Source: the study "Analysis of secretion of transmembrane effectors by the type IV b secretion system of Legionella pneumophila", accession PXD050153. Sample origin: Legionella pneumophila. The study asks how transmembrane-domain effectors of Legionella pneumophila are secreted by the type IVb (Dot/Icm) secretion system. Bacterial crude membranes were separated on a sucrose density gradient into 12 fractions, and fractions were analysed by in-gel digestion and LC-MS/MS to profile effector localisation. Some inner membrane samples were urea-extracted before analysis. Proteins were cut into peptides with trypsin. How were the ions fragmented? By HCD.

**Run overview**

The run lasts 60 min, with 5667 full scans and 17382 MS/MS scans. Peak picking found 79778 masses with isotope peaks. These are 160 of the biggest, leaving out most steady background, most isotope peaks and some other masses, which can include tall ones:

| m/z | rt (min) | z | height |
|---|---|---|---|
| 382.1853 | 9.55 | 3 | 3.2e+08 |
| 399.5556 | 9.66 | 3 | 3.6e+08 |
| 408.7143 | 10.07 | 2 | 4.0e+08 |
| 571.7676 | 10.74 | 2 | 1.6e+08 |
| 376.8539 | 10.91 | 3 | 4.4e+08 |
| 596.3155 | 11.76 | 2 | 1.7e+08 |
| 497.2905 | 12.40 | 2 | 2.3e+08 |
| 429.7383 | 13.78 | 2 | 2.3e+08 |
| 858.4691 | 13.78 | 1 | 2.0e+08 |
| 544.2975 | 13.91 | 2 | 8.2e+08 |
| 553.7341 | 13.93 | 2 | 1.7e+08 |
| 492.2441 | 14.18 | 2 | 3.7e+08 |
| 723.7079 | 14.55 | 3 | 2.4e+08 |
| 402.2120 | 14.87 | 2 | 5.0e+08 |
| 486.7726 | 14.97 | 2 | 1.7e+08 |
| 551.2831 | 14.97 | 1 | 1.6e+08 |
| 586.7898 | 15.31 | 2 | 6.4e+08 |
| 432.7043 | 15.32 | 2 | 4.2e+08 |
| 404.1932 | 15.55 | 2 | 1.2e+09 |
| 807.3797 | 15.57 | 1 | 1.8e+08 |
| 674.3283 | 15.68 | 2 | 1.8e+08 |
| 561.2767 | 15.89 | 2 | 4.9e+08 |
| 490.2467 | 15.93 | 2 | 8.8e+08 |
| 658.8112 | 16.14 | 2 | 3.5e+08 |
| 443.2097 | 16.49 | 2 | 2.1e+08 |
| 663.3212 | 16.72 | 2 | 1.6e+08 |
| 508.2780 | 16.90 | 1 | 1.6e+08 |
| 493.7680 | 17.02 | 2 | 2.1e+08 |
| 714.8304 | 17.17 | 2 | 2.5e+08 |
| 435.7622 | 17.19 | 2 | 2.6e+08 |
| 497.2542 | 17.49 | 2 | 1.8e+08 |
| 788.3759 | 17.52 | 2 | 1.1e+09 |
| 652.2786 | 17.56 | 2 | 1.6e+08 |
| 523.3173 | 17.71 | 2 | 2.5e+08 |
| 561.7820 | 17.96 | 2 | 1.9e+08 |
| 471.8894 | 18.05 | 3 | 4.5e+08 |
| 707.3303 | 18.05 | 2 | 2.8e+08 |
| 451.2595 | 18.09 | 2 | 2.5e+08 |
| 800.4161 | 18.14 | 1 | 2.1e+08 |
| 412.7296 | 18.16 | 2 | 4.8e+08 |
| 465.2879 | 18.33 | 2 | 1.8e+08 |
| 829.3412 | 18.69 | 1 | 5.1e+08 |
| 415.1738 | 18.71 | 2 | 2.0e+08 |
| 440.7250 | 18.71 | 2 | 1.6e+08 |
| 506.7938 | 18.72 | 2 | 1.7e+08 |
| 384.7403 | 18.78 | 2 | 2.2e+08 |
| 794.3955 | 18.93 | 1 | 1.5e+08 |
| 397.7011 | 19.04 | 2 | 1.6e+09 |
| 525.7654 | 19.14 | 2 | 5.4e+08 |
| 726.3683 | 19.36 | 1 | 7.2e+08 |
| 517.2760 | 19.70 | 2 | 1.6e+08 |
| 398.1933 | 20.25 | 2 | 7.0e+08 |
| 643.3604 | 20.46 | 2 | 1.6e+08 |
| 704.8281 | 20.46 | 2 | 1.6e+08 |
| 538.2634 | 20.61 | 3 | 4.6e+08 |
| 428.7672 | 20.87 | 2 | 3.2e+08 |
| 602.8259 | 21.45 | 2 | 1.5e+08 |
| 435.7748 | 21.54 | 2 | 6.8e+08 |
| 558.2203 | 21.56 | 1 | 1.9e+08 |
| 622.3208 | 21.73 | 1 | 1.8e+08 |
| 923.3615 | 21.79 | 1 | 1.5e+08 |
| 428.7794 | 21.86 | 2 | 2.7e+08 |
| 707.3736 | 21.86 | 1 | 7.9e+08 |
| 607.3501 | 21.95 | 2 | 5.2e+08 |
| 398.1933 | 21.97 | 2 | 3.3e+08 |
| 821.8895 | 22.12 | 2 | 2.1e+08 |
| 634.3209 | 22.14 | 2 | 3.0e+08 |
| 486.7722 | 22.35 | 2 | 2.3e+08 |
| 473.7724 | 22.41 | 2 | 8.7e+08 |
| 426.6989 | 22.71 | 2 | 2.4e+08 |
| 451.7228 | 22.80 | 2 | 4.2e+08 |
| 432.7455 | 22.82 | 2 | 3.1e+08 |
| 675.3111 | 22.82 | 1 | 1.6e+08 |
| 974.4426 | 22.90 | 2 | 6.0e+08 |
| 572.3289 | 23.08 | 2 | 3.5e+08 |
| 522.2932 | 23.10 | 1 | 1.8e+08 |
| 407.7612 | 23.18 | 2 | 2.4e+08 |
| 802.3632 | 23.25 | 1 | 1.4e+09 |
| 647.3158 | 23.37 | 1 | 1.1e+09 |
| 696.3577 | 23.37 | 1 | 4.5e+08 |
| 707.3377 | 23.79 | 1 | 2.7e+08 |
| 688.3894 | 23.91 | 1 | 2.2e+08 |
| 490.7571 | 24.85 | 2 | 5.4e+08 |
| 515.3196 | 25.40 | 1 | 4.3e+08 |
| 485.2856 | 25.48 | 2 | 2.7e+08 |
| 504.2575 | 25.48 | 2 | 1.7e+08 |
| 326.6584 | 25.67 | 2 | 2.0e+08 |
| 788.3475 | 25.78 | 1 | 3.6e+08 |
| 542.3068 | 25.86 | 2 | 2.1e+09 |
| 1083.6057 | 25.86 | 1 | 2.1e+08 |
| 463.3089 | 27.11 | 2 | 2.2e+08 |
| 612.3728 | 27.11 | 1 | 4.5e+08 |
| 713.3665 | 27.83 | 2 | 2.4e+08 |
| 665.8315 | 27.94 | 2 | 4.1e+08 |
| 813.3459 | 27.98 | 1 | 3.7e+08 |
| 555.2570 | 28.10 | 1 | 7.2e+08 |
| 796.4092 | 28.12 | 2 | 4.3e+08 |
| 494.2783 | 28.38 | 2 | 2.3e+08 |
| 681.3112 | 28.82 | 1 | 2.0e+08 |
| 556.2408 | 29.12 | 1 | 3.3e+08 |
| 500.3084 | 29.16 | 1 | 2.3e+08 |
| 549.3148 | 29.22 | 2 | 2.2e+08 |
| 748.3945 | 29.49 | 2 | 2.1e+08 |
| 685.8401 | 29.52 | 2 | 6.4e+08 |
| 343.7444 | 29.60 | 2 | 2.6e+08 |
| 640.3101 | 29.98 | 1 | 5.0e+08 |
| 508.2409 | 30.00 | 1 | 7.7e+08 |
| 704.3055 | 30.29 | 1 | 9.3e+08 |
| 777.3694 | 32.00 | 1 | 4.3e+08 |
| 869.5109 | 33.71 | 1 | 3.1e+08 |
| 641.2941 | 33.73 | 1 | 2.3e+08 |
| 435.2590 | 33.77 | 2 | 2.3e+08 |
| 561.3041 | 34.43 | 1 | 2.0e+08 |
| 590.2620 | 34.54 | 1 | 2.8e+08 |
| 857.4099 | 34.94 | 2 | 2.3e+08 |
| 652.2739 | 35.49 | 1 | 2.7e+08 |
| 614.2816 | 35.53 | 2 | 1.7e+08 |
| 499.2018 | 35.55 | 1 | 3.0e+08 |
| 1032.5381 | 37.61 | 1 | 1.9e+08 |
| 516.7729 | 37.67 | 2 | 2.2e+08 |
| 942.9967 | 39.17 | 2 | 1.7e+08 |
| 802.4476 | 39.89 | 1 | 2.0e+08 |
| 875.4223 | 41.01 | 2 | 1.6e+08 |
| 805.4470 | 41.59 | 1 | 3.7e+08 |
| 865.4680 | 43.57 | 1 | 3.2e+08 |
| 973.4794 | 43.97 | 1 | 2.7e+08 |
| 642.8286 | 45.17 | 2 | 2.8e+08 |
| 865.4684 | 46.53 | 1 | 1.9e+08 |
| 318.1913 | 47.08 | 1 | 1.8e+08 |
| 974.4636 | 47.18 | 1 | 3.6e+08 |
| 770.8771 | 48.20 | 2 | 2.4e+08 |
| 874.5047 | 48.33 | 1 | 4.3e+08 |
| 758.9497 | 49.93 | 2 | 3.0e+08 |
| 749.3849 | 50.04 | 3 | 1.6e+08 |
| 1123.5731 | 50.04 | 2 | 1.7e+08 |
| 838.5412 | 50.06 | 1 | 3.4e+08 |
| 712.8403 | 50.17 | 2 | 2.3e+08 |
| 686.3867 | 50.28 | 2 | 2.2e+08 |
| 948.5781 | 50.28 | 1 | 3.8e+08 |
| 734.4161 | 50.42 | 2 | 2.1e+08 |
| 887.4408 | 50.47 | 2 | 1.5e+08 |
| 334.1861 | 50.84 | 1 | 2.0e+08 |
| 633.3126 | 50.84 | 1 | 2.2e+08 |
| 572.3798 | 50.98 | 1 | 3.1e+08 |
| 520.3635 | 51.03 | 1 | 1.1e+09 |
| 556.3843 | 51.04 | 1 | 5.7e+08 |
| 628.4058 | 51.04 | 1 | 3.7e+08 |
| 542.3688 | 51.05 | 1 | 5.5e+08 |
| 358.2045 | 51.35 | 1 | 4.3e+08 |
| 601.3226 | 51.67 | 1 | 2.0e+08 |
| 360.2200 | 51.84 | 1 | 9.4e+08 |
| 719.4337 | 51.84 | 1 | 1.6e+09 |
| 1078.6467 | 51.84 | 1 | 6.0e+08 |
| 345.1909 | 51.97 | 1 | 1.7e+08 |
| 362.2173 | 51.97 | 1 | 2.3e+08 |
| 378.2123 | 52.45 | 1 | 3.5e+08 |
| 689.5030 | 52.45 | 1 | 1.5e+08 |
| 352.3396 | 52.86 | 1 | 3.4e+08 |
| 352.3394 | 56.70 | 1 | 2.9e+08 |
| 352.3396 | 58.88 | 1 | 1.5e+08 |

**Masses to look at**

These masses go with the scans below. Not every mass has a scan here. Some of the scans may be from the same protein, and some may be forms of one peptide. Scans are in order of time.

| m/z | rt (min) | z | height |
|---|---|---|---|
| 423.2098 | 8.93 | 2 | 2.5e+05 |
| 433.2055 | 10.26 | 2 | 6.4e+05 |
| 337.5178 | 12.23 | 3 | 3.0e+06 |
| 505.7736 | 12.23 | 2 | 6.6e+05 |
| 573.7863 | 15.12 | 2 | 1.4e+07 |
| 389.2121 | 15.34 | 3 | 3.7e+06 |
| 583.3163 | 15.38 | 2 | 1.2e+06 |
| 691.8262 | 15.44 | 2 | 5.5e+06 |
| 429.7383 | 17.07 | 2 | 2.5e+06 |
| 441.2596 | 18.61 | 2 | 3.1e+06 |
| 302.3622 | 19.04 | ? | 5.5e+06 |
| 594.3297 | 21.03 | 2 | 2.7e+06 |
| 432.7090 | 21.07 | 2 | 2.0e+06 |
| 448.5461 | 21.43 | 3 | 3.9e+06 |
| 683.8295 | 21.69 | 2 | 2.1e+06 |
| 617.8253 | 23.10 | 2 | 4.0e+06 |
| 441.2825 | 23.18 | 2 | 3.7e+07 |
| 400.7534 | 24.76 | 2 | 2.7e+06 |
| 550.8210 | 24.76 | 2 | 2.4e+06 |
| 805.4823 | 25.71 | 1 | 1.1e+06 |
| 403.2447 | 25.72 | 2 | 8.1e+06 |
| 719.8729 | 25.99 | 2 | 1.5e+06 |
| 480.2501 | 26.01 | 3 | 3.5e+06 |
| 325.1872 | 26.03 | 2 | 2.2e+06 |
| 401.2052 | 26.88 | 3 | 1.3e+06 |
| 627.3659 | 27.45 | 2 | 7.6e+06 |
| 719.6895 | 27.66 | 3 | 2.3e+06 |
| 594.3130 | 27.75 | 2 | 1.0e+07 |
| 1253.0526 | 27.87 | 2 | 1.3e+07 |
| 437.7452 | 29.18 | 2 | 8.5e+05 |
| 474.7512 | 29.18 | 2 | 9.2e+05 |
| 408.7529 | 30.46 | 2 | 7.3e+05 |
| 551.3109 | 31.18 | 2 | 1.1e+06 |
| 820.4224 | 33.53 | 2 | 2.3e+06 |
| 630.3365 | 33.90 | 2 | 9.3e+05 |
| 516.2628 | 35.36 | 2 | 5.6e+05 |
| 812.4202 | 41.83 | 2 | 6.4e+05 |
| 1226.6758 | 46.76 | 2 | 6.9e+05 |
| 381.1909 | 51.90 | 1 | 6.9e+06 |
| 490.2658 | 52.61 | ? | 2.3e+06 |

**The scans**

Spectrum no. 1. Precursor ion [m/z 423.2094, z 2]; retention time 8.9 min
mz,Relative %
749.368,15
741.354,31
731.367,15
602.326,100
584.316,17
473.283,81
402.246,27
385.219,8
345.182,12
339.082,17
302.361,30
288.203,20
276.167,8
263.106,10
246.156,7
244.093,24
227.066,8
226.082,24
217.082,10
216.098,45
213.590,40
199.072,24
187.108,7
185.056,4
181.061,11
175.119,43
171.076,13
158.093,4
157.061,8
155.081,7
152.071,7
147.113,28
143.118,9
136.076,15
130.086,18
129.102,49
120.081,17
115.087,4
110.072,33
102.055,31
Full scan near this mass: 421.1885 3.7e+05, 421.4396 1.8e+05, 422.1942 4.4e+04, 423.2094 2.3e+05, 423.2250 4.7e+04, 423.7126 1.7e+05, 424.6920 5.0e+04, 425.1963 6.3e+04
Hits:
1. NEEANIR | 99%
Ion assignments: 102.055 (E immonium), 158.093 (y1-NH3+), 175.119 (y1+), 216.098 (a2+), 226.082 (b2-H2O+), 227.066 (b2-NH3+), 244.093 (b2+), 288.203 (y2+), 385.219 (y3-NH3+), 402.246 (y3+), 473.283 (y4+), 584.316 (y5-H2O+), 602.326 (y5+), 731.367 (y6+)

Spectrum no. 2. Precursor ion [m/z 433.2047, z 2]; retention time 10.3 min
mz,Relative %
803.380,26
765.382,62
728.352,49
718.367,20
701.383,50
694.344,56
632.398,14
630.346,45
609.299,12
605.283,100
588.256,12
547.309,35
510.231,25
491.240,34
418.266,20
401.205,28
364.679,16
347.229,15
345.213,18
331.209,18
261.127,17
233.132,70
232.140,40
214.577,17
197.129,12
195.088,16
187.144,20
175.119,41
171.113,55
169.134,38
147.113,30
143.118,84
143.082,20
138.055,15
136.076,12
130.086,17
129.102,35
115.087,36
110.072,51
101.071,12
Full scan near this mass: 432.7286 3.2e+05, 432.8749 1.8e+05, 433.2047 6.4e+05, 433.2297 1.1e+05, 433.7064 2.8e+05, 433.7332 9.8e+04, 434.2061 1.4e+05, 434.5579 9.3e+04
Hits:
1. M[+15.9949]LNC[+57.0215]VGR | 99%
Ion assignments: 175.119 (y1+), 197.129 (b2-CH4SO+), 232.140 (y2+), 233.132 (a2+), 261.127 (b2+), 331.209 (y3+), 401.205 (p-CH4SO++), 491.240 (y4+), 588.256 (y5-NH3+), 605.283 (y5+), 718.367 (y6+)

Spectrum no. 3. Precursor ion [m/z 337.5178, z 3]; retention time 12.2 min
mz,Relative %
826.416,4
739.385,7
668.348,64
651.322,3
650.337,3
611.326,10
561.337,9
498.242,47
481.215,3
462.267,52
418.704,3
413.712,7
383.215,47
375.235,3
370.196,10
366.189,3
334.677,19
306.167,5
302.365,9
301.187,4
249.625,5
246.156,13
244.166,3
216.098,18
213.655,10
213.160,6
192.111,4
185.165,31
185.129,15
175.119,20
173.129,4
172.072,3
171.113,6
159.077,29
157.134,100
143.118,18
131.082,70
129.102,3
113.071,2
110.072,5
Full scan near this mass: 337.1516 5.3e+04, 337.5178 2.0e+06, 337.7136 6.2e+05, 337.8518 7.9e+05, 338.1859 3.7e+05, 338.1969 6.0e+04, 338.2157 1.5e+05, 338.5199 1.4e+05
Hits:
1. ALSAGLDHAR | 50%
2. AISAGLDHAR | 50%
Ion assignments (first sequence): 110.072 (H immonium), 131.082 (int SA-CO), 143.118 (int GL-CO), 157.134 (a2+), 159.077 (int SA), 171.113 (int GL), 175.119 (y1+), 185.129 (b2+), 192.111 (y3++), 216.098 (int SAG), 244.166 (a3+), 246.156 (y2+), 249.625 (y4++), 306.167 (y5++), 334.677 (y6++), 366.189 (y3-NH3+), 370.196 (y7++), 383.215 (y3+), 413.712 (y8++), 481.215 (y4-NH3+), 498.242 (y4+), 611.326 (y5+), 650.337 (y6-H2O+), 651.322 (y6-NH3+), 668.348 (y6+), 739.385 (y7+), 826.416 (y8+)

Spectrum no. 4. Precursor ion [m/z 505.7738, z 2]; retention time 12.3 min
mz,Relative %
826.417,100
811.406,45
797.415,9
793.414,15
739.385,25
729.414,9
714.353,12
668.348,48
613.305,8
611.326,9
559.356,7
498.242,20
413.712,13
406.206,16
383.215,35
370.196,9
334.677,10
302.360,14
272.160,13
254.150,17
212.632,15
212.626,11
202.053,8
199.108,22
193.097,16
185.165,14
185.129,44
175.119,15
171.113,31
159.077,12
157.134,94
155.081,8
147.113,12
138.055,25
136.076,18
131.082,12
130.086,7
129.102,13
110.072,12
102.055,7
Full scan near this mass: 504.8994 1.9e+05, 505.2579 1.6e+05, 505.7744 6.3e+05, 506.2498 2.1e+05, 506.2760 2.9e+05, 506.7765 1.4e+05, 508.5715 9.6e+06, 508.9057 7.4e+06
Hits:
1. ALSAGLDHAR | 50%
2. AISAGLDHAR | 50%
Ion assignments (first sequence): 110.072 (H immonium), 131.082 (int SA-CO), 157.134 (a2+), 159.077 (int SA), 171.113 (int GL), 175.119 (y1+), 185.129 (b2+), 254.150 (b3-H2O+), 272.160 (b3+), 334.677 (y6++), 370.196 (y7++), 383.215 (y3+), 413.712 (y8++), 498.242 (y4+), 611.326 (y5+), 668.348 (y6+), 739.385 (y7+), 826.417 (y8+)

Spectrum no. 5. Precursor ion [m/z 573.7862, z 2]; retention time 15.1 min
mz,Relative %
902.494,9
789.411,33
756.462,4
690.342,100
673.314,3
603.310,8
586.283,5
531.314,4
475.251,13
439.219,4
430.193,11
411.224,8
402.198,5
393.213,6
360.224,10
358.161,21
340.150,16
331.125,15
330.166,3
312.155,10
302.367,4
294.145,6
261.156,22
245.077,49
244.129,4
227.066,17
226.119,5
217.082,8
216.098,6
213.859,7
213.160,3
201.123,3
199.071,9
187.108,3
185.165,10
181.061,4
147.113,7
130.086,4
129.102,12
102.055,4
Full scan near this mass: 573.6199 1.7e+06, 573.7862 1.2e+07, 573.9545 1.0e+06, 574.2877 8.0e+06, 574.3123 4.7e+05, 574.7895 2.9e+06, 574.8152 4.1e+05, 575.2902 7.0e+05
Hits:
1. EDLVSQDVNK | 99%
Ion assignments: 102.055 (a1+), 129.102 (y1-H2O+), 130.086 (y1-NH3+), 147.113 (y1+), 185.165 (int LV-CO), 187.108 (int VS), 213.160 (int LV), 216.098 (int SQ), 217.082 (a2+), 227.066 (b2-H2O+), 244.129 (y2-NH3+), 245.077 (b2+), 261.156 (y2+), 330.166 (a3+), 331.125 (int SQD), 340.150 (b3-H2O+), 358.161 (b3+), 360.224 (y3+), 430.193 (int VSQD), 439.219 (b4-H2O+), 475.251 (y4+), 586.283 (y5-NH3+), 603.310 (y5+), 673.314 (y6-NH3+), 690.342 (y6+), 789.411 (y7+), 902.494 (y8+)

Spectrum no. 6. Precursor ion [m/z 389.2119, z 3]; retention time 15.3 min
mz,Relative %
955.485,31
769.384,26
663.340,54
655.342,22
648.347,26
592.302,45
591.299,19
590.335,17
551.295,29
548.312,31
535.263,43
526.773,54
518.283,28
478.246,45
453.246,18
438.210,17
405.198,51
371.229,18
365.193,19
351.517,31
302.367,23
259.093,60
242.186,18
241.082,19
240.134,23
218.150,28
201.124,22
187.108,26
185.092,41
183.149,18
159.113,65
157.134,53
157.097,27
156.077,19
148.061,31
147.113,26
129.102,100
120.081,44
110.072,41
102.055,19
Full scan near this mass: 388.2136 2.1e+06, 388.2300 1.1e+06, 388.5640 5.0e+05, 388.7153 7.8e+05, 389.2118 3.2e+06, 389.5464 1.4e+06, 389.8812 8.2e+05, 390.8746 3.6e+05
Hits:
1. LPSVNHIKEE | 99%
Ion assignments: 102.055 (E immonium), 110.072 (H immonium), 148.061 (y1+), 183.149 (a2+), 259.093 (y2-H2O+), 351.517 (y9+++), 365.193 (int NHI), 371.229 (int IKE), 405.198 (y3+), 438.210 (int SVNH), 478.246 (y8++), 518.283 (y4+), 526.773 (y9++), 535.263 (int PSVNH), 648.347 (b6+), 655.342 (y5+), 769.384 (y6+), 955.485 (y8+)

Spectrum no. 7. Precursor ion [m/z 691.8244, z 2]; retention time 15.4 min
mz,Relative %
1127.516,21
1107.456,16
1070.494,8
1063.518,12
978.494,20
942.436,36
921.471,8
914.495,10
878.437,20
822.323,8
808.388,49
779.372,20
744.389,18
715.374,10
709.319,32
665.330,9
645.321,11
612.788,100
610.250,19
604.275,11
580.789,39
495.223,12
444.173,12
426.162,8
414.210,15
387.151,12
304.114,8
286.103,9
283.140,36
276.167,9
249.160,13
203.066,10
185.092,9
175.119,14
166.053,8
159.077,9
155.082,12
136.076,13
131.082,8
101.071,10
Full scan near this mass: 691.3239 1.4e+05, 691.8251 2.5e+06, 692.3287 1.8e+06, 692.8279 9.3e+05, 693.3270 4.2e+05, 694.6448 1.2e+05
Hits:
1. ASPGQYNEM[+15.9949]LTR | 99%
Ion assignments: 101.071 (Q immonium), 131.082 (a2+), 136.076 (Y immonium), 159.077 (b2+), 175.119 (y1+), 276.167 (y2+), 283.140 (int PGQ), 580.789 (y10-CH4SO++), 604.275 (b6+), 612.788 (y10++), 665.330 (y5+), 715.374 (y6-CH4SO+), 779.372 (y6+), 878.437 (y7-CH4SO+), 942.436 (y7+), 1063.518 (y9-CH4SO+), 1070.494 (y8+), 1127.516 (y9+)

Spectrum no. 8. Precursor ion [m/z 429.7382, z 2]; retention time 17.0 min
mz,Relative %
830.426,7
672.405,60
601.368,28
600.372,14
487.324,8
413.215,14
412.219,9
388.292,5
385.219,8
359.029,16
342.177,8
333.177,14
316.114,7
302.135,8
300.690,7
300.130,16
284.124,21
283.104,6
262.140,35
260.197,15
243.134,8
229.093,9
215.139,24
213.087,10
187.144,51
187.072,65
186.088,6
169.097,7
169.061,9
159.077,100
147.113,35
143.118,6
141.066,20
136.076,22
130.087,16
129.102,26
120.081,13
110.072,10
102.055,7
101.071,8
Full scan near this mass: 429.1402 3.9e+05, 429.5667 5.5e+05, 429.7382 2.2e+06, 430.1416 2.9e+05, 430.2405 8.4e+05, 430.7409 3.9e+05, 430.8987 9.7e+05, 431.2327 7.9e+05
Hits:
1. DAANNILK | 99%
Ion assignments: 129.102 (y1-H2O+), 130.087 (y1-NH3+), 147.113 (y1+), 159.077 (a2+), 169.061 (b2-H2O+), 186.088 (int AN), 187.072 (b2+), 229.093 (int NN), 260.197 (y2+), 300.130 (int ANN), 342.177 (int NNI), 413.215 (int ANNI), 487.324 (y4+), 601.368 (y5+), 672.405 (y6+)

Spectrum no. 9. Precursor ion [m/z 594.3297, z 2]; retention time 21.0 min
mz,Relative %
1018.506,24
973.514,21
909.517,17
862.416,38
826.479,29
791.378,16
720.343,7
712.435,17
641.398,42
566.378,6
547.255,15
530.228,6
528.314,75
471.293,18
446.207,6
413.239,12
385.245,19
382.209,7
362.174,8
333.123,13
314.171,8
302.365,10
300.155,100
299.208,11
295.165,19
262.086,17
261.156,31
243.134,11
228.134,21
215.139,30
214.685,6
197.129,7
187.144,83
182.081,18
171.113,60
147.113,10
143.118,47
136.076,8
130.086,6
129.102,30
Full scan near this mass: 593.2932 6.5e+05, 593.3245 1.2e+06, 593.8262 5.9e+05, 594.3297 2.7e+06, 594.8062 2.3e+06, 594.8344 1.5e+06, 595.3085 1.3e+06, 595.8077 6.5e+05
Hits:
1. TIM[+15.9949]NAIGPINK | 50%
2. TLM[+15.9949]NAIGPINK | 50%
Ion assignments (first sequence): 129.102 (y1-H2O+), 130.086 (y1-NH3+), 143.118 (int IG-CO), 147.113 (y1+), 171.113 (int IG), 187.144 (a2+), 197.129 (b2-H2O+), 215.139 (b2+), 228.134 (int IN), 261.156 (y2+), 262.086 (int M[+15.9949]N), 333.123 (int M[+15.9949]NA), 362.174 (b3+), 382.209 (int GPIN), 446.207 (int IM[+15.9949]NA), 471.293 (y4+), 528.314 (y5+), 530.228 (b5-NH3+), 547.255 (b5+), 641.398 (y6+), 712.435 (y7+), 826.479 (y8+), 909.517 (y9-CH4SO+), 973.514 (y9+)

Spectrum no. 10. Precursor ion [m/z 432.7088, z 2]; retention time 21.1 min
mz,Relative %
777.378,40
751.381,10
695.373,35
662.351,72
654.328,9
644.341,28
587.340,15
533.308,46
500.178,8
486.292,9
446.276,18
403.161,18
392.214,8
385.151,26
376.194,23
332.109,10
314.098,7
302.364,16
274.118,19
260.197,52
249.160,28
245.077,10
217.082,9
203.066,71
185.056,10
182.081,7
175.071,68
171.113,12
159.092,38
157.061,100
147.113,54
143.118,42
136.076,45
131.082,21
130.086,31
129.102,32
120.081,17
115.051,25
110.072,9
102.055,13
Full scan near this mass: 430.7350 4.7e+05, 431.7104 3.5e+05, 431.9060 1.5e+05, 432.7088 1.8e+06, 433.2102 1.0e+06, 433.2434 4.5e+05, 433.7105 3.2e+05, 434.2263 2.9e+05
Hits:
1. SDESWLK | 99%
Ion assignments: 102.055 (E immonium), 129.102 (y1-H2O+), 130.086 (y1-NH3+), 147.113 (y1+), 159.092 (W immonium), 175.071 (a2+), 185.056 (b2-H2O+), 203.066 (b2+), 217.082 (int ES), 245.077 (int DE), 260.197 (y2+), 274.118 (int SW), 314.098 (b3-H2O+), 332.109 (b3+), 385.151 (int ESW-H2O), 403.161 (int ESW), 446.276 (y3+), 533.308 (y4+), 644.341 (y5-H2O+), 662.351 (y5+), 777.378 (y6+)

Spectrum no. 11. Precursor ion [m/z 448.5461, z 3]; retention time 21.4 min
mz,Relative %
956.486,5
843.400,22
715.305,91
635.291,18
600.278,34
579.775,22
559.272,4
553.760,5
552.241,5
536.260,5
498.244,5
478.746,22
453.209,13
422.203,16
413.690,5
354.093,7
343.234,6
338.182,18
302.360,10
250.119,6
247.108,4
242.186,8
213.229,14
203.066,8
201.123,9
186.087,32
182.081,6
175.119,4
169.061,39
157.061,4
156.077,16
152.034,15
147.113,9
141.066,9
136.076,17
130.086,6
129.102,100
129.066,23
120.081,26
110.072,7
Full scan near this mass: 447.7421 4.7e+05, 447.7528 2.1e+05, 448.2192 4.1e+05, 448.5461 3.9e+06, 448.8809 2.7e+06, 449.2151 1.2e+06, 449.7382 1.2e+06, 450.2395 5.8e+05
Hits: no peptide assigned

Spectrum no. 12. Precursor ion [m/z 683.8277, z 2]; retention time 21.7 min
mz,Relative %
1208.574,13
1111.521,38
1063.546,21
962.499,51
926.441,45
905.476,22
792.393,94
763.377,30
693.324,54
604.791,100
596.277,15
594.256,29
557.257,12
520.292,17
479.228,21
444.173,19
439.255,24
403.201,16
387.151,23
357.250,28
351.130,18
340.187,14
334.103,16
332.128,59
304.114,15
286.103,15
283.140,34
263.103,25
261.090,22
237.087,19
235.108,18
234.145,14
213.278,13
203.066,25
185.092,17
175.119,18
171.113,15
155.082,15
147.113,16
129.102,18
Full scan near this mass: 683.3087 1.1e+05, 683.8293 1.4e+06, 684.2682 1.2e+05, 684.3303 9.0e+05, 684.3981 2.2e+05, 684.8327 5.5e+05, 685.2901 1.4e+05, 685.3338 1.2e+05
Against scan 7, the neutral mass is about 15.99 Da lighter. Recurring here: scan 7's y1+. Moved by the same mass, divided by the ion's charge: that scan's y6+ to 763.377, y7+ to 926.441, y9+ to 1111.521, y10++ to 604.791.
Hits:
1. ASPGQYNEMLTR | 99%
Ion assignments: 175.119 (y1+), 283.140 (int PGQ), 520.292 (y4+), 596.277 (y10-NH3++), 604.791 (y10++), 763.377 (y6+), 926.441 (y7+), 1111.521 (y9+), 1208.574 (y10+)

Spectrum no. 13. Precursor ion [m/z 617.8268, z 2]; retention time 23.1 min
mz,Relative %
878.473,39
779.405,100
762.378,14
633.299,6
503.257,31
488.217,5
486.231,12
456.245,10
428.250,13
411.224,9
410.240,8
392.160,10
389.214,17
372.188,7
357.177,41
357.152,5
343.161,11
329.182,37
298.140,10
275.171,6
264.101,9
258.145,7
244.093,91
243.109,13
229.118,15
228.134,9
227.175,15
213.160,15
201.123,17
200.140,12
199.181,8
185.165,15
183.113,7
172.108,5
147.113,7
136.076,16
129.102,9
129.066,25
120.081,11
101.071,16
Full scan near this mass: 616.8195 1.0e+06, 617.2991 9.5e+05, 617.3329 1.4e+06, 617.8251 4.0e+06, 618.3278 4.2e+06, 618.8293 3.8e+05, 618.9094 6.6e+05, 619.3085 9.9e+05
Hits:
1. GADLVYLNNQK | 99%
Ion assignments: 101.071 (a2+), 129.066 (b2+), 129.102 (y1-H2O+), 136.076 (Y immonium), 147.113 (y1+), 185.165 (int LV-CO), 200.140 (int LN-CO), 201.123 (int DL-CO), 213.160 (int LV), 228.134 (int LN), 229.118 (int DL), 243.109 (int NQ), 244.093 (b3+), 258.145 (y2-NH3+), 275.171 (y2+), 329.182 (a4+), 357.152 (int NNQ), 357.177 (b4+), 372.188 (y3-NH3+), 389.214 (y3+), 428.250 (a5+), 456.245 (b5+), 486.231 (y4-NH3+), 503.257 (y4+), 762.378 (y6-NH3+), 779.405 (y6+), 878.473 (y7+)

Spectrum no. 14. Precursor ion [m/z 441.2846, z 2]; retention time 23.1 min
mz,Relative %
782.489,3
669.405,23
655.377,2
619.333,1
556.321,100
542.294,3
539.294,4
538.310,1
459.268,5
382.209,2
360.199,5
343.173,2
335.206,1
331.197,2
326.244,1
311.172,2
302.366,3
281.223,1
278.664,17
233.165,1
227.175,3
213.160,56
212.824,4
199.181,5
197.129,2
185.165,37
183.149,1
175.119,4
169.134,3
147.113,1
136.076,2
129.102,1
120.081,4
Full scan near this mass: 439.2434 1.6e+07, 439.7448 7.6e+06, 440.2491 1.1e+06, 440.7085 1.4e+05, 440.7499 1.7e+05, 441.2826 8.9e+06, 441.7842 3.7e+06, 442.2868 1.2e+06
Hits:
1. VLIPVNAR | 99%
Ion assignments: 169.134 (int PV-CO), 175.119 (y1+), 185.165 (a2+), 197.129 (int PV), 199.181 (int LI-CO), 213.160 (b2+), 227.175 (int LI), 278.664 (y5++), 311.172 (int PVN), 326.244 (b3+), 335.206 (y6++), 343.173 (y3-NH3+), 360.199 (y3+), 382.209 (int PVNA), 459.268 (y4+), 539.294 (y5-NH3+), 556.321 (y5+), 669.405 (y6+), 782.489 (y7+)

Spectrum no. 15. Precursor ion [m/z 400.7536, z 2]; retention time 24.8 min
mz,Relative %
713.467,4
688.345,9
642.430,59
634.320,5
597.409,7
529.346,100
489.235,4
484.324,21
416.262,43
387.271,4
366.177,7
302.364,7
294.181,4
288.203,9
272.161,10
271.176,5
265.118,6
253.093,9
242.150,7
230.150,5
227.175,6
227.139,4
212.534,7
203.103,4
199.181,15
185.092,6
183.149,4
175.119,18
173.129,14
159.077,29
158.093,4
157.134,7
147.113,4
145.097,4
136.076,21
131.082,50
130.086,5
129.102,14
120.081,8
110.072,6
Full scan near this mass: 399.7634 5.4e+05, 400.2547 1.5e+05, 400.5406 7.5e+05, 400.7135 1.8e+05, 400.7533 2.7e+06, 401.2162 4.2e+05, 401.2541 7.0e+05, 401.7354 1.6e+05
Hits:
1. SAILQLR | 99%
Ion assignments: 131.082 (a2+), 158.093 (y1-NH3+), 159.077 (b2+), 175.119 (y1+), 199.181 (int IL-CO), 227.175 (int IL), 242.150 (int LQ), 271.176 (y2-NH3+), 272.161 (b3+), 288.203 (y2+), 416.262 (y3+), 529.346 (y4+), 642.430 (y5+), 713.467 (y6+)

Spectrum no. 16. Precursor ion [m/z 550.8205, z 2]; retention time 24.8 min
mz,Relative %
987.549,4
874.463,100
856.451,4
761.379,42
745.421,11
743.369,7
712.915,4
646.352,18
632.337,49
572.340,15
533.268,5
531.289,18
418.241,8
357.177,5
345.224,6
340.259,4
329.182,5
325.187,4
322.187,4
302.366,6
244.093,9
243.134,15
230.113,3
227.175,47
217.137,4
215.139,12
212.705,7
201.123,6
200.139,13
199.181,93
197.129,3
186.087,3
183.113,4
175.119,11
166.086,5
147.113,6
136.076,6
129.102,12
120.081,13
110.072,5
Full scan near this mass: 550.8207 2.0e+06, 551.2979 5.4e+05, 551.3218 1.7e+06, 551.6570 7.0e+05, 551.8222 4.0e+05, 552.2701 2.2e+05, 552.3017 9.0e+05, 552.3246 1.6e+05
Hits:
1. LILETGEVAR | 99%
Ion assignments: 175.119 (y1+), 199.181 (a2+), 215.139 (int LE-CO), 227.175 (b2+), 243.134 (int LE), 340.259 (b3+), 345.224 (y3+), 357.177 (int GEVA), 531.289 (y5+), 632.337 (y6+), 743.369 (y7-H2O+), 761.379 (y7+), 856.451 (y8-H2O+), 874.463 (y8+), 987.549 (y9+)

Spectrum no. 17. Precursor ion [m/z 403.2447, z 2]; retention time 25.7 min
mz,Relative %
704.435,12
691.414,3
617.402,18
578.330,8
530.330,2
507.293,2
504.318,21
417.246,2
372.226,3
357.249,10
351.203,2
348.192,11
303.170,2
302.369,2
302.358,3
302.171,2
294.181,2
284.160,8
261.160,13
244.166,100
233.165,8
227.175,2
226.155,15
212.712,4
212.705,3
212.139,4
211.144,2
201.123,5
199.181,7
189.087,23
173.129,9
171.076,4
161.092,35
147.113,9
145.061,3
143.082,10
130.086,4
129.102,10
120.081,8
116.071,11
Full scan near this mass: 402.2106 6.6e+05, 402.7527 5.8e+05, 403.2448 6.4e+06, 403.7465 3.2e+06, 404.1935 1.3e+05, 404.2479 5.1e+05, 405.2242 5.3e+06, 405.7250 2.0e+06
Hits:
1. TSIFIPK | 99%
Ion assignments: 120.081 (F immonium), 129.102 (y1-H2O+), 130.086 (y1-NH3+), 147.113 (y1+), 161.092 (a2+), 171.076 (b2-H2O+), 173.129 (int SI-CO), 189.087 (b2+), 201.123 (int SI), 211.144 (int IP), 226.155 (y2-H2O+), 233.165 (int IF-CO), 244.166 (y2+), 261.160 (int IF), 284.160 (b3-H2O+), 302.171 (b3+), 348.192 (int SIF), 357.249 (y3+), 504.318 (y4+), 617.402 (y5+), 704.435 (y6+)

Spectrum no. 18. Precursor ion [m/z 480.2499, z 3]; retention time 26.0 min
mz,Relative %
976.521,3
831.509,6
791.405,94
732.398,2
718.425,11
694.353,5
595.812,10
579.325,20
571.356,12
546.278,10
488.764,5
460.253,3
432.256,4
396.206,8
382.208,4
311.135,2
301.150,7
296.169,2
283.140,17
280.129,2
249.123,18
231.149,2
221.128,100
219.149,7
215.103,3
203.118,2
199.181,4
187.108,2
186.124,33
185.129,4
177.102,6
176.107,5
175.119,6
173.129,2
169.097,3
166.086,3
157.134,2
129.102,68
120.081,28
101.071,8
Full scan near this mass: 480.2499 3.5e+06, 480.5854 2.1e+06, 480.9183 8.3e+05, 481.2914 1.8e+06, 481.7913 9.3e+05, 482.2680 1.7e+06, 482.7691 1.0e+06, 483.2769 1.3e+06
Hits:
1. TFVDGKPDFSVAR | 99%
Ion assignments: 120.081 (F immonium), 169.097 (int SV-H2O), 175.119 (y1+), 186.124 (int GK), 187.108 (int SV), 215.103 (int VD), 221.128 (a2+), 249.123 (b2+), 301.150 (int DGK), 396.206 (y7++), 432.256 (y4+), 460.253 (y8++), 488.764 (y9++), 546.278 (y10++), 579.325 (y5+), 595.812 (y11++), 694.353 (y6+), 791.405 (y7+), 976.521 (y9+)

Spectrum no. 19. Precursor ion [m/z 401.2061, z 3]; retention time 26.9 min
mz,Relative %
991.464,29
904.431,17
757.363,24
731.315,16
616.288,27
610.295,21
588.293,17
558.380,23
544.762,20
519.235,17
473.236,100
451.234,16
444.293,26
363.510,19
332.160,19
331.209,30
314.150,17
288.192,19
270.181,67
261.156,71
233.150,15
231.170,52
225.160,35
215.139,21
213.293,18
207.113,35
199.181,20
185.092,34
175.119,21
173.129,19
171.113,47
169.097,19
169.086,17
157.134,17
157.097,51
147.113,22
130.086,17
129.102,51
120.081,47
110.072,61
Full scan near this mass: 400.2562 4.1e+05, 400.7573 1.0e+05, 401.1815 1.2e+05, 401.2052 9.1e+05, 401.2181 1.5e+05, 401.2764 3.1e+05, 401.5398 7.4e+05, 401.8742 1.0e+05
Hits:
1. IPSFFHPDNK | 99%
Ion assignments: 110.072 (H immonium), 120.081 (F immonium), 129.102 (y1-H2O+), 130.086 (y1-NH3+), 147.113 (y1+), 157.097 (int PS-CO), 185.092 (int PS), 261.156 (y2+), 270.181 (a3+), 314.150 (int PSF-H2O), 332.160 (int PSF), 363.510 (y9+++), 473.236 (y4+), 519.235 (int SFFH), 544.762 (y9++), 610.295 (y5+), 616.288 (int PSFFH), 757.363 (y6+), 904.431 (y7+), 991.464 (y8+)

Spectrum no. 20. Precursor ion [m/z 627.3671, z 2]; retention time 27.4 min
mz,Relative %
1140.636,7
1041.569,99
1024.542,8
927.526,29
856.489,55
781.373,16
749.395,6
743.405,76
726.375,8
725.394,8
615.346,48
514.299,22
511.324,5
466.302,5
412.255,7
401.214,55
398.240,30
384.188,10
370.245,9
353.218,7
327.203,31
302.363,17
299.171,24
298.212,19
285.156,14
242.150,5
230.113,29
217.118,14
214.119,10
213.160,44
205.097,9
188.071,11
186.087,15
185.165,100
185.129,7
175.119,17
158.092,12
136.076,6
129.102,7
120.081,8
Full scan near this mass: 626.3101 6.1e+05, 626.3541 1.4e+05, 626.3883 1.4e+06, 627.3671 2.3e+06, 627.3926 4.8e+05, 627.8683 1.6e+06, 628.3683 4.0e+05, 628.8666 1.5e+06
Hits:
1. IVNALQTLPER | 99%
Ion assignments: 158.092 (y1-NH3+), 175.119 (y1+), 185.129 (int AL), 185.165 (a2+), 186.087 (int NA), 213.160 (b2+), 214.119 (int VN), 230.113 (int QT), 242.150 (int LQ), 285.156 (int VNA), 299.171 (y5-H2O++), 327.203 (b3+), 370.245 (a4+), 384.188 (y3-NH3+), 398.240 (b4+), 401.214 (y3+), 511.324 (b5+), 514.299 (y4+), 615.346 (y5+), 725.394 (y6-H2O+), 726.375 (y6-NH3+), 743.405 (y6+), 856.489 (y7+), 927.526 (y8+), 1024.542 (y9-NH3+), 1041.569 (y9+), 1140.636 (y10+)

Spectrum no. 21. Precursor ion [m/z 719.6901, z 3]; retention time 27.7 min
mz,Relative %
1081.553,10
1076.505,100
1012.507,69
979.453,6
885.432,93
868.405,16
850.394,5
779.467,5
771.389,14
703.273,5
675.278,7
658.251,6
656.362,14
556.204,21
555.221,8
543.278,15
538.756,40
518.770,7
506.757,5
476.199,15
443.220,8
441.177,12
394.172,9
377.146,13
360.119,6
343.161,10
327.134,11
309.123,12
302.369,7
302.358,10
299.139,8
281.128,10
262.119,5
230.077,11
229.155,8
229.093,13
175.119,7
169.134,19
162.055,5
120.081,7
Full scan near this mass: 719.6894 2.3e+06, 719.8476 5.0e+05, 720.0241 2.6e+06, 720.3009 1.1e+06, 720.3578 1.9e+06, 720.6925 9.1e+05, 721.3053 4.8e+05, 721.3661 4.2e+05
Hits:
1. KDDALLDNPVPGEEM[+15.9949]TAGIR | 90%
Ion assignments: 175.119 (y1+), 230.077 (int DN), 343.161 (int LDN), 443.220 (b8++), 506.757 (y10-CH4SO++), 538.756 (y10++), 543.278 (b5+), 656.362 (b6+), 771.389 (b7+), 868.405 (b8-NH3+), 885.432 (b8+), 979.453 (y9+), 1012.507 (y10-CH4SO+), 1076.505 (y10+), 1081.553 (b10+)

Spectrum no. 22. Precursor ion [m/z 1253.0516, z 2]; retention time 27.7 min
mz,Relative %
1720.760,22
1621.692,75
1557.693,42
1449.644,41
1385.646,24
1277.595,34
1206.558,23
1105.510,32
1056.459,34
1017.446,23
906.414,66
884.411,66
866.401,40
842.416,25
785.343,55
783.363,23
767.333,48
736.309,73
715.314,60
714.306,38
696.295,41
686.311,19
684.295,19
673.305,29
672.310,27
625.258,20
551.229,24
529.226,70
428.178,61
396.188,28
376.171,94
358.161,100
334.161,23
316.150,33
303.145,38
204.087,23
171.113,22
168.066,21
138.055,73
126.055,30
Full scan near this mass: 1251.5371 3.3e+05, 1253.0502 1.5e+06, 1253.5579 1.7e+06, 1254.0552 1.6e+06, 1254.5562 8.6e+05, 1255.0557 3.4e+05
Hits: no peptide assigned

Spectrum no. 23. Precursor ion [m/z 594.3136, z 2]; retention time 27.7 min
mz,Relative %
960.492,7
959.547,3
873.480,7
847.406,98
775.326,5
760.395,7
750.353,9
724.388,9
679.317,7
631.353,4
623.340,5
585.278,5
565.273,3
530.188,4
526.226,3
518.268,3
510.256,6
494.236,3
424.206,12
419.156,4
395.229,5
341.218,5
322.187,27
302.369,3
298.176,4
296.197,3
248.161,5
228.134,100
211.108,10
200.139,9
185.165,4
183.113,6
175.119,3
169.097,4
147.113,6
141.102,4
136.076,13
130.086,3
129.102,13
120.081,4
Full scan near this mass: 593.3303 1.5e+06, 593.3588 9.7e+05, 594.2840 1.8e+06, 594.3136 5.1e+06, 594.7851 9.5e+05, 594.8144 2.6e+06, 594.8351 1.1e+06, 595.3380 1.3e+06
Hits:
1. INIPANAGDFR | 99%
Ion assignments: 120.081 (F immonium), 141.102 (int PA-CO), 169.097 (int PA), 175.119 (y1+), 200.139 (a2+), 211.108 (b2-NH3+), 228.134 (b2+), 322.187 (y2+), 341.218 (b3+), 424.206 (y8++), 494.236 (y4+), 526.226 (int PANAGD), 565.273 (y5+), 679.317 (y6+), 750.353 (y7+), 847.406 (y8+), 960.492 (y9+)

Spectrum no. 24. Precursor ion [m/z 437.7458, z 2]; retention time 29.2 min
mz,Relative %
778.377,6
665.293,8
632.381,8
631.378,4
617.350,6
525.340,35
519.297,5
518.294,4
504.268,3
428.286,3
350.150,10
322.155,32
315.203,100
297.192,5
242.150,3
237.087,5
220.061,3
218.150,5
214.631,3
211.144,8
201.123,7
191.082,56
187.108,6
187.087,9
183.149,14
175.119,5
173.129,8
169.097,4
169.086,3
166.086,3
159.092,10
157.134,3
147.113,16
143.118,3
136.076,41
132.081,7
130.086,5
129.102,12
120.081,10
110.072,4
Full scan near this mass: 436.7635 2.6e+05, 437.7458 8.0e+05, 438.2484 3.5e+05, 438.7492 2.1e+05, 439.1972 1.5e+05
Hits:
1. YWPIPAK | 90%
Ion assignments: 129.102 (y1-H2O+), 130.086 (y1-NH3+), 136.076 (Y immonium), 147.113 (y1+), 159.092 (W immonium), 169.097 (int PA), 183.149 (int PI-CO), 201.123 (y2-NH3+), 211.144 (int PI), 218.150 (y2+), 297.192 (y3-H2O+), 315.203 (y3+), 322.155 (a2+), 350.150 (b2+), 428.286 (y4+), 525.340 (y5+)

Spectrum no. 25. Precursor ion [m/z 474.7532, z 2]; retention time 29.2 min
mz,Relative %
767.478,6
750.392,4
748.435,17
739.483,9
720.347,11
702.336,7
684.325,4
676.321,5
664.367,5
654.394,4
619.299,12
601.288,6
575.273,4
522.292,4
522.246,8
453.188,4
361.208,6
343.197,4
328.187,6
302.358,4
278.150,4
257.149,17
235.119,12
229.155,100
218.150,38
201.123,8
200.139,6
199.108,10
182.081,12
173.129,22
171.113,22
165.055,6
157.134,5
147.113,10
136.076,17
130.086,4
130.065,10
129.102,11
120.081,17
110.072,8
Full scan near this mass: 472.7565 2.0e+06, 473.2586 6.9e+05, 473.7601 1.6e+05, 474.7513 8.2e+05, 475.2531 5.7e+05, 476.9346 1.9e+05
Hits:
1. TPPHWTPL | 40%
2. another sequence or form | 60%
Ion assignments: 110.072 (H immonium), 171.113 (a2+), 199.108 (b2+), 229.155 (y2+), 278.150 (b3-H2O+), 522.246 (int PHWT), 601.288 (b5-H2O+), 619.299 (b5+), 702.336 (b6-H2O+), 720.347 (b6+), 750.392 (y6+)

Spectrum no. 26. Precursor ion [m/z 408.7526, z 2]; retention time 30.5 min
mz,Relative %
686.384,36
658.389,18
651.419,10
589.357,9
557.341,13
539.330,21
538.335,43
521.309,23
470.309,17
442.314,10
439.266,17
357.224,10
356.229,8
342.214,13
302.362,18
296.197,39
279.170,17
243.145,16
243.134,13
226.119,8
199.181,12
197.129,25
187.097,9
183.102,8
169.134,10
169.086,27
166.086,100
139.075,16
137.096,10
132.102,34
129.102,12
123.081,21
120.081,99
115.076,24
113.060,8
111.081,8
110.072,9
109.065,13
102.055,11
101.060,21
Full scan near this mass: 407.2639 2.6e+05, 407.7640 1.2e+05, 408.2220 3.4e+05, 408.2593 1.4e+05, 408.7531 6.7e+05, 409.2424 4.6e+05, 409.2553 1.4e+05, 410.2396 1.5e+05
Hits:
1. NKPVVLF | 95%
Ion assignments: 120.081 (F immonium), 166.086 (y1+), 226.119 (b2-NH3+), 243.145 (b2+), 279.170 (y2+), 296.197 (int PVV), 439.266 (b4+), 521.309 (b5-NH3+), 538.335 (b5+), 651.419 (b6+)

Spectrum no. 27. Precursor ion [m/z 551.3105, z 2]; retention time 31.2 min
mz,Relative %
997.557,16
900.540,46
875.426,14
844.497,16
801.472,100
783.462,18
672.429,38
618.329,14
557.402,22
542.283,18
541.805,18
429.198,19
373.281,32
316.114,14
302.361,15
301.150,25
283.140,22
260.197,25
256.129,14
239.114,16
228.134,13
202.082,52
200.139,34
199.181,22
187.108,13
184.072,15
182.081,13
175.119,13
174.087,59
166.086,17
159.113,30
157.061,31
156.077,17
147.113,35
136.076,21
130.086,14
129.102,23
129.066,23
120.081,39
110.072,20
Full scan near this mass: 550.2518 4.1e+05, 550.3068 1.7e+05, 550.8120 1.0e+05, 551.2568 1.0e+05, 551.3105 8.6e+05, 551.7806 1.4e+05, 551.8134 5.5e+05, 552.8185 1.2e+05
Hits:
1. NSVEDAILLK | 99%
Ion assignments: 129.102 (y1-H2O+), 130.086 (y1-NH3+), 147.113 (y1+), 159.113 (int SV-CO), 174.087 (a2+), 184.072 (b2-H2O+), 187.108 (int SV), 202.082 (b2+), 260.197 (y2+), 283.140 (b3-H2O+), 301.150 (b3+), 316.114 (int EDA), 373.281 (y3+), 429.198 (int EDAI), 557.402 (y5+), 672.429 (y6+), 783.462 (y7-H2O+), 801.472 (y7+), 900.540 (y8+)

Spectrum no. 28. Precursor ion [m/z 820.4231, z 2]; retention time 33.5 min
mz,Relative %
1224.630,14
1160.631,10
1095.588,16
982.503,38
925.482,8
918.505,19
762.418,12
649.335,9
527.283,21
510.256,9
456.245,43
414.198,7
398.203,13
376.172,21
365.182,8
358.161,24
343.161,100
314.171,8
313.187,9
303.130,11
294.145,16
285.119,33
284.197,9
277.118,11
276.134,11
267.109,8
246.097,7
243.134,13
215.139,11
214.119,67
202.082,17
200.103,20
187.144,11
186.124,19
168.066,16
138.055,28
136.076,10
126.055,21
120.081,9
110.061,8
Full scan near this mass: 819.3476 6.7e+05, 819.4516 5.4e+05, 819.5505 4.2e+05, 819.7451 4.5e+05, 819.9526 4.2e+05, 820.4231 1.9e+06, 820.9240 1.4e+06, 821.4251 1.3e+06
Hits:
1. NSTIEIGYLNQM[+15.9949]IK | 99%
Ion assignments: 136.076 (Y immonium), 202.082 (b2+), 285.119 (b3-H2O+), 303.130 (b3+), 398.203 (b4-H2O+), 649.335 (y5+), 762.418 (y6+), 918.505 (y8-CH4SO+), 925.482 (y7+), 982.503 (y8+), 1095.588 (y9+), 1160.631 (y10-CH4SO+), 1224.630 (y10+)

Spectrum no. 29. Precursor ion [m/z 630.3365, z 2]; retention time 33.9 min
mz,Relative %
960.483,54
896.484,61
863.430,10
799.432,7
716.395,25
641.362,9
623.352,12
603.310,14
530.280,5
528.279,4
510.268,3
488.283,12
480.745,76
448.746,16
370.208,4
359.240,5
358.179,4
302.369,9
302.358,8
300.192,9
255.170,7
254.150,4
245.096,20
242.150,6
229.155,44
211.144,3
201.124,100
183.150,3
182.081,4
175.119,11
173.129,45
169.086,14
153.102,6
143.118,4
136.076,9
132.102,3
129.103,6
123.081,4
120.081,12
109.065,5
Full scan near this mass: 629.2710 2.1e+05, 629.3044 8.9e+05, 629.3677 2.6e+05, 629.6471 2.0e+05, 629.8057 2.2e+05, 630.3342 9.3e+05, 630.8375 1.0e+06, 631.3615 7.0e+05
Hits:
1. SLVPM[+15.9949]IDEAIR | 99%
Ion assignments: 173.129 (a2+), 175.119 (y1+), 201.124 (b2+), 245.096 (int PM[+15.9949]), 300.192 (b3+), 358.179 (int PM[+15.9949]I), 359.240 (y3+), 448.746 (y8-CH4SO++), 480.745 (y8++), 488.283 (y4+), 530.280 (y9++), 603.310 (y5+), 716.395 (y6+), 799.432 (y7-CH4SO+), 863.430 (y7+), 896.484 (y8-CH4SO+), 960.483 (y8+)

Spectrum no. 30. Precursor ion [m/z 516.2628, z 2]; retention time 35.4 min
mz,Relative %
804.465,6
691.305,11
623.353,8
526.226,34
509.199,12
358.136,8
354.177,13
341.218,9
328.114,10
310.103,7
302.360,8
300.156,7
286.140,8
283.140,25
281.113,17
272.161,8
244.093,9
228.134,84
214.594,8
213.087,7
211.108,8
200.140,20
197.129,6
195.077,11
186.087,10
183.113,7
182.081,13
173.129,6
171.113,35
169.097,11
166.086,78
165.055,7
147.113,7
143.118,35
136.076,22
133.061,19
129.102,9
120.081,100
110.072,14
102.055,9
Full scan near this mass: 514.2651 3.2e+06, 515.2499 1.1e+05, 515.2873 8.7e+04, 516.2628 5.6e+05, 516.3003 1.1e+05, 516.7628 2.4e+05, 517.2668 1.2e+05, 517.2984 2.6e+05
Compared with scan 23, the neutral mass is about 156.10 Da lighter. The peaks in common include that scan's b2+ and b3+. Shifted by that mass: scan 23's y2+ to 166.086 (y1+ here), y8+ to 691.305 (y7+ here).
Hits:
1. INIPANAGDF | 99%
Ion assignments: 120.081 (F immonium), 166.086 (y1+), 169.097 (int PA), 186.087 (int AN), 200.140 (a2+), 211.108 (b2-NH3+), 228.134 (b2+), 244.093 (int AGD), 281.113 (y2+), 283.140 (int PAN), 341.218 (b3+), 354.177 (int PANA), 358.136 (int NAGD), 526.226 (int PANAGD), 623.353 (b6+), 691.305 (y7+)

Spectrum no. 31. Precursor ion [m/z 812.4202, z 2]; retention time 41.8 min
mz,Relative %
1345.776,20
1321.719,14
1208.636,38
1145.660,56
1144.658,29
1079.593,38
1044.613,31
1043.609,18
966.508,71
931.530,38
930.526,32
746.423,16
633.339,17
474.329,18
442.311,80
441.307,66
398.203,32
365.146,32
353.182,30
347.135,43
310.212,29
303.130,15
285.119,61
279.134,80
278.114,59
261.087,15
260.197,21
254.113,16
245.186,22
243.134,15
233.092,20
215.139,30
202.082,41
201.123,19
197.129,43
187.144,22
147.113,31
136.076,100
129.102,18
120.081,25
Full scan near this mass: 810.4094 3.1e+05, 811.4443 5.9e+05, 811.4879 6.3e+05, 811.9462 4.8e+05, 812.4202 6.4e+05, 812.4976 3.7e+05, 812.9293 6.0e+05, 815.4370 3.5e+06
Against scan 28, the neutral mass is about 16.01 Da lighter. Recurring here: that scan's b2+ and b3+. Moved by the same mass: that scan's y5+ to 633.339, y6+ to 746.423, y8+ to 966.508, y9+ to 1079.593, y10+ to 1208.636.
Hits:
1. NSTIEIGYLNQMIK | 90%
Ion assignments: 129.102 (y1-H2O+), 136.076 (Y immonium), 147.113 (y1+), 202.082 (b2+), 260.197 (y2+), 285.119 (b3-H2O+), 303.130 (b3+), 398.203 (b4-H2O+), 633.339 (y5+), 746.423 (y6+), 966.508 (y8+), 1079.593 (y9+), 1208.636 (y10+), 1321.719 (y11+)
Another precursor seems to contribute: YNSLTINNDITLLK, charge 2, m/z 811.45; its peaks: 278.114 (b2+), 365.146 (b3+), 474.329 (y4+), 930.526 (y8+), 1043.609 (y9+), 1144.658 (y10+)

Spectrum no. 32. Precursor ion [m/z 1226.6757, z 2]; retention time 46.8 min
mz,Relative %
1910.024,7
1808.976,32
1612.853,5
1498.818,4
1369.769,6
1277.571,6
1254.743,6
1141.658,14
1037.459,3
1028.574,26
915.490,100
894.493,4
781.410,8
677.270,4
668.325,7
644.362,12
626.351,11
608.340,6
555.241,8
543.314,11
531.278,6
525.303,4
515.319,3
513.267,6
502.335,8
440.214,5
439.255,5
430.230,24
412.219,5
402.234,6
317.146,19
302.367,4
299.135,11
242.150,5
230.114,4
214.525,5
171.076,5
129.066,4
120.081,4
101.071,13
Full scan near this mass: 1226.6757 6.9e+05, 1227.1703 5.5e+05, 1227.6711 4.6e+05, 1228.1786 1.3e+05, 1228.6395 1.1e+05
Hits:
1. STQILTPVNEDIIIPNSDLITR | 50%
2. STQIITPVNEDIIIPNSDLITR | 50%
Ion assignments (first sequence): 101.071 (Q immonium), 171.076 (b2-H2O+), 230.114 (int TQ), 242.150 (int QI), 299.135 (b3-H2O+), 317.146 (b3+), 402.234 (a4+), 412.219 (b4-H2O+), 430.230 (b4+), 440.214 (int PVNE), 502.335 (y4+), 515.319 (a5+), 525.303 (b5-H2O+), 543.314 (b5+), 555.241 (int PVNED), 626.351 (b6-H2O+), 644.362 (b6+), 668.325 (int PVNEDI), 915.490 (y8+), 1028.574 (y9+), 1141.658 (y10+), 1254.743 (y11+), 1369.769 (y12+), 1498.818 (y13+), 1612.853 (y14+), 1808.976 (y16+), 1910.024 (y17+)

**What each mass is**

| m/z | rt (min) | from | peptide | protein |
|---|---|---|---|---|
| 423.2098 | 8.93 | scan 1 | NEEANIR | Lipopolysaccharide biosynthesis glycosyltransferase (Q5ZXB1) |
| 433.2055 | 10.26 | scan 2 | M[+15.9949]LNC[+57.0215]VGR | dotM |
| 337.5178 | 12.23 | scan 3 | ALSAGLDHAR (I or L uncertain) | Glycosyltransferase (A0AAN5PHC5) |
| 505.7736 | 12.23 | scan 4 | ALSAGLDHAR (I or L uncertain) | Glycosyltransferase (A0AAN5PHC5) |
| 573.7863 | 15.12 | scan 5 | EDLVSQDVNK | dotM |
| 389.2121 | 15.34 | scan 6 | LPSVNHIKEE | Lipopolysaccharide biosynthesis glycosyltransferase (Q5ZXB1) |
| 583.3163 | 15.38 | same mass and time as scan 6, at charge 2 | LPSVNHIKEE | Lipopolysaccharide biosynthesis glycosyltransferase (Q5ZXB1) |
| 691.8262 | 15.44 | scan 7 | ASPGQYNEM[+15.9949]LTR | Lpg1106 family Dot/Icm T4SS effector (A0AAN5T2B1) |
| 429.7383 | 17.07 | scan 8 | DAANNILK | dotM |
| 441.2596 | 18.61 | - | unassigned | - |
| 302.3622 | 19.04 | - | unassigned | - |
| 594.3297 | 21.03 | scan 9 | TIM[+15.9949]NAIGPINK (I or L uncertain) | DUF2490 domain-containing protein (A0AAN5R549) |
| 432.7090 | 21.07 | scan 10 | SDESWLK | Glycosyltransferase (A0AAN5PHC5) |
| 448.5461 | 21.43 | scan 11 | unassigned | - |
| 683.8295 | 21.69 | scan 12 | ASPGQYNEMLTR | Lpg1106 family Dot/Icm T4SS effector (A0AAN5T2B1) |
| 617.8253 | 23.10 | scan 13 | GADLVYLNNQK | Mechanosensitive ion channel (A0AAN5SZU3) |
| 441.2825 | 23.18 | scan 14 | VLIPVNAR | Lipopolysaccharide biosynthesis glycosyltransferase (Q5ZXB1) |
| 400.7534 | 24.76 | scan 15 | SAILQLR | Mechanosensitive ion channel (A0AAN5SZU3) |
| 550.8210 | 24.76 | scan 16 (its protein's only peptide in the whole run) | LILETGEVAR | pnp (rests on one peptide) |
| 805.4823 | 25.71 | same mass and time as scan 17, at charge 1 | TSIFIPK | DUF2490 domain-containing protein (A0AAN5R549) |
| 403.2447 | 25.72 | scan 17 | TSIFIPK | DUF2490 domain-containing protein (A0AAN5R549) |
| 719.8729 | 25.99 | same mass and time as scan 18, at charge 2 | TFVDGKPDFSVAR | dotM |
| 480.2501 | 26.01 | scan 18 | TFVDGKPDFSVAR | dotM |
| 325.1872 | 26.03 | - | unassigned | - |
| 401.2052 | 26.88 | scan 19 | IPSFFHPDNK | Lpg1106 family Dot/Icm T4SS effector (A0AAN5T2B1) |
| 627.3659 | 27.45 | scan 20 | IVNALQTLPER | Glycosyltransferase (A0AAN5PHC5) |
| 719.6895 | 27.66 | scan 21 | KDDALLDNPVPGEEM[+15.9949]TAGIR | dotM |
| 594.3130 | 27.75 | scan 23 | INIPANAGDFR | Glycosyltransferase (A0AAN5PHC5) |
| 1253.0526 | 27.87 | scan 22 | unassigned | - |
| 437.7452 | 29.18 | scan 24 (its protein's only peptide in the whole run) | YWPIPAK | Uncharacterized protein (A0A2S6F268) (rests on one peptide) |
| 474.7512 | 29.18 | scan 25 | TPPHWTPL (only a guess) | Lpg1106 family Dot/Icm T4SS effector (A0AAN5T2B1), if the peptide is right |
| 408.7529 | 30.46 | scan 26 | NKPVVLF | Mechanosensitive ion channel (A0AAN5SZU3) |
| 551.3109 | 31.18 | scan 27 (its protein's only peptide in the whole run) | NSVEDAILLK | [Ribosomal protein bS18]-alanine N-acetyltransferase (Q5ZVD9) (rests on one peptide) |
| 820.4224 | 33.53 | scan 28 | NSTIEIGYLNQM[+15.9949]IK | DUF2490 domain-containing protein (A0AAN5R549) |
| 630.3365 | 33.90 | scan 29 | SLVPM[+15.9949]IDEAIR | dotM |
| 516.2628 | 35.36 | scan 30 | INIPANAGDF | Glycosyltransferase (A0AAN5PHC5) |
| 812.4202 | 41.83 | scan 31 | NSTIEIGYLNQMIK | DUF2490 domain-containing protein (A0AAN5R549) |
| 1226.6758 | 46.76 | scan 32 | STQILTPVNEDIIIPNSDLITR (I or L uncertain) | Mechanosensitive ion channel (A0AAN5SZU3) |
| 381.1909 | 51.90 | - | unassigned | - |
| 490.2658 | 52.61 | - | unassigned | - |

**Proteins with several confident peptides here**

- Scans 1, 6 and 14: 3 peptides of Lipopolysaccharide biosynthesis glycosyltransferase (lpg0821, Q5ZXB1). These scans cover residues 10-16, 145-152 and 250-259 of its 259 residues.
- Scans 2, 5, 8, 18, 21 and 29: 6 peptides of Type 4 apparatus protein DotM (dotM, Q5ZYC7). These scans cover residues 147-156, 177-196, 238-245, 250-262, 319-325 and 349-359 of its 380 residues.
- Scans 3, 4, 10, 20, 23 and 30: 5 peptides of Glycosyltransferase (JBJ86_06435, A0AAN5PHC5). These scans cover residues 106-115, 155-161, 178-188 and 194-204 of its 343 residues.
- Scans 7, 12 and 19: 2 peptides of Lpg1106 family Dot/Icm T4SS effector (JBJ86_13770, A0AAN5T2B1). These scans cover residues 10-19 and 287-298 of its 424 residues. Scan 25 may belong here too.
- Scans 9, 17, 28 and 31: 3 peptides of DUF2490 domain-containing protein (I8Y58_001546, A0AAN5R549). These scans cover residues 42-52, 158-164 and 207-220 of its 240 residues.
- Scans 13, 15, 26 and 32: 4 peptides of Mechanosensitive ion channel (JBJ86_03065, A0AAN5SZU3). These scans cover residues 103-113, 139-145, 618-639 and 688-694 of its 739 residues.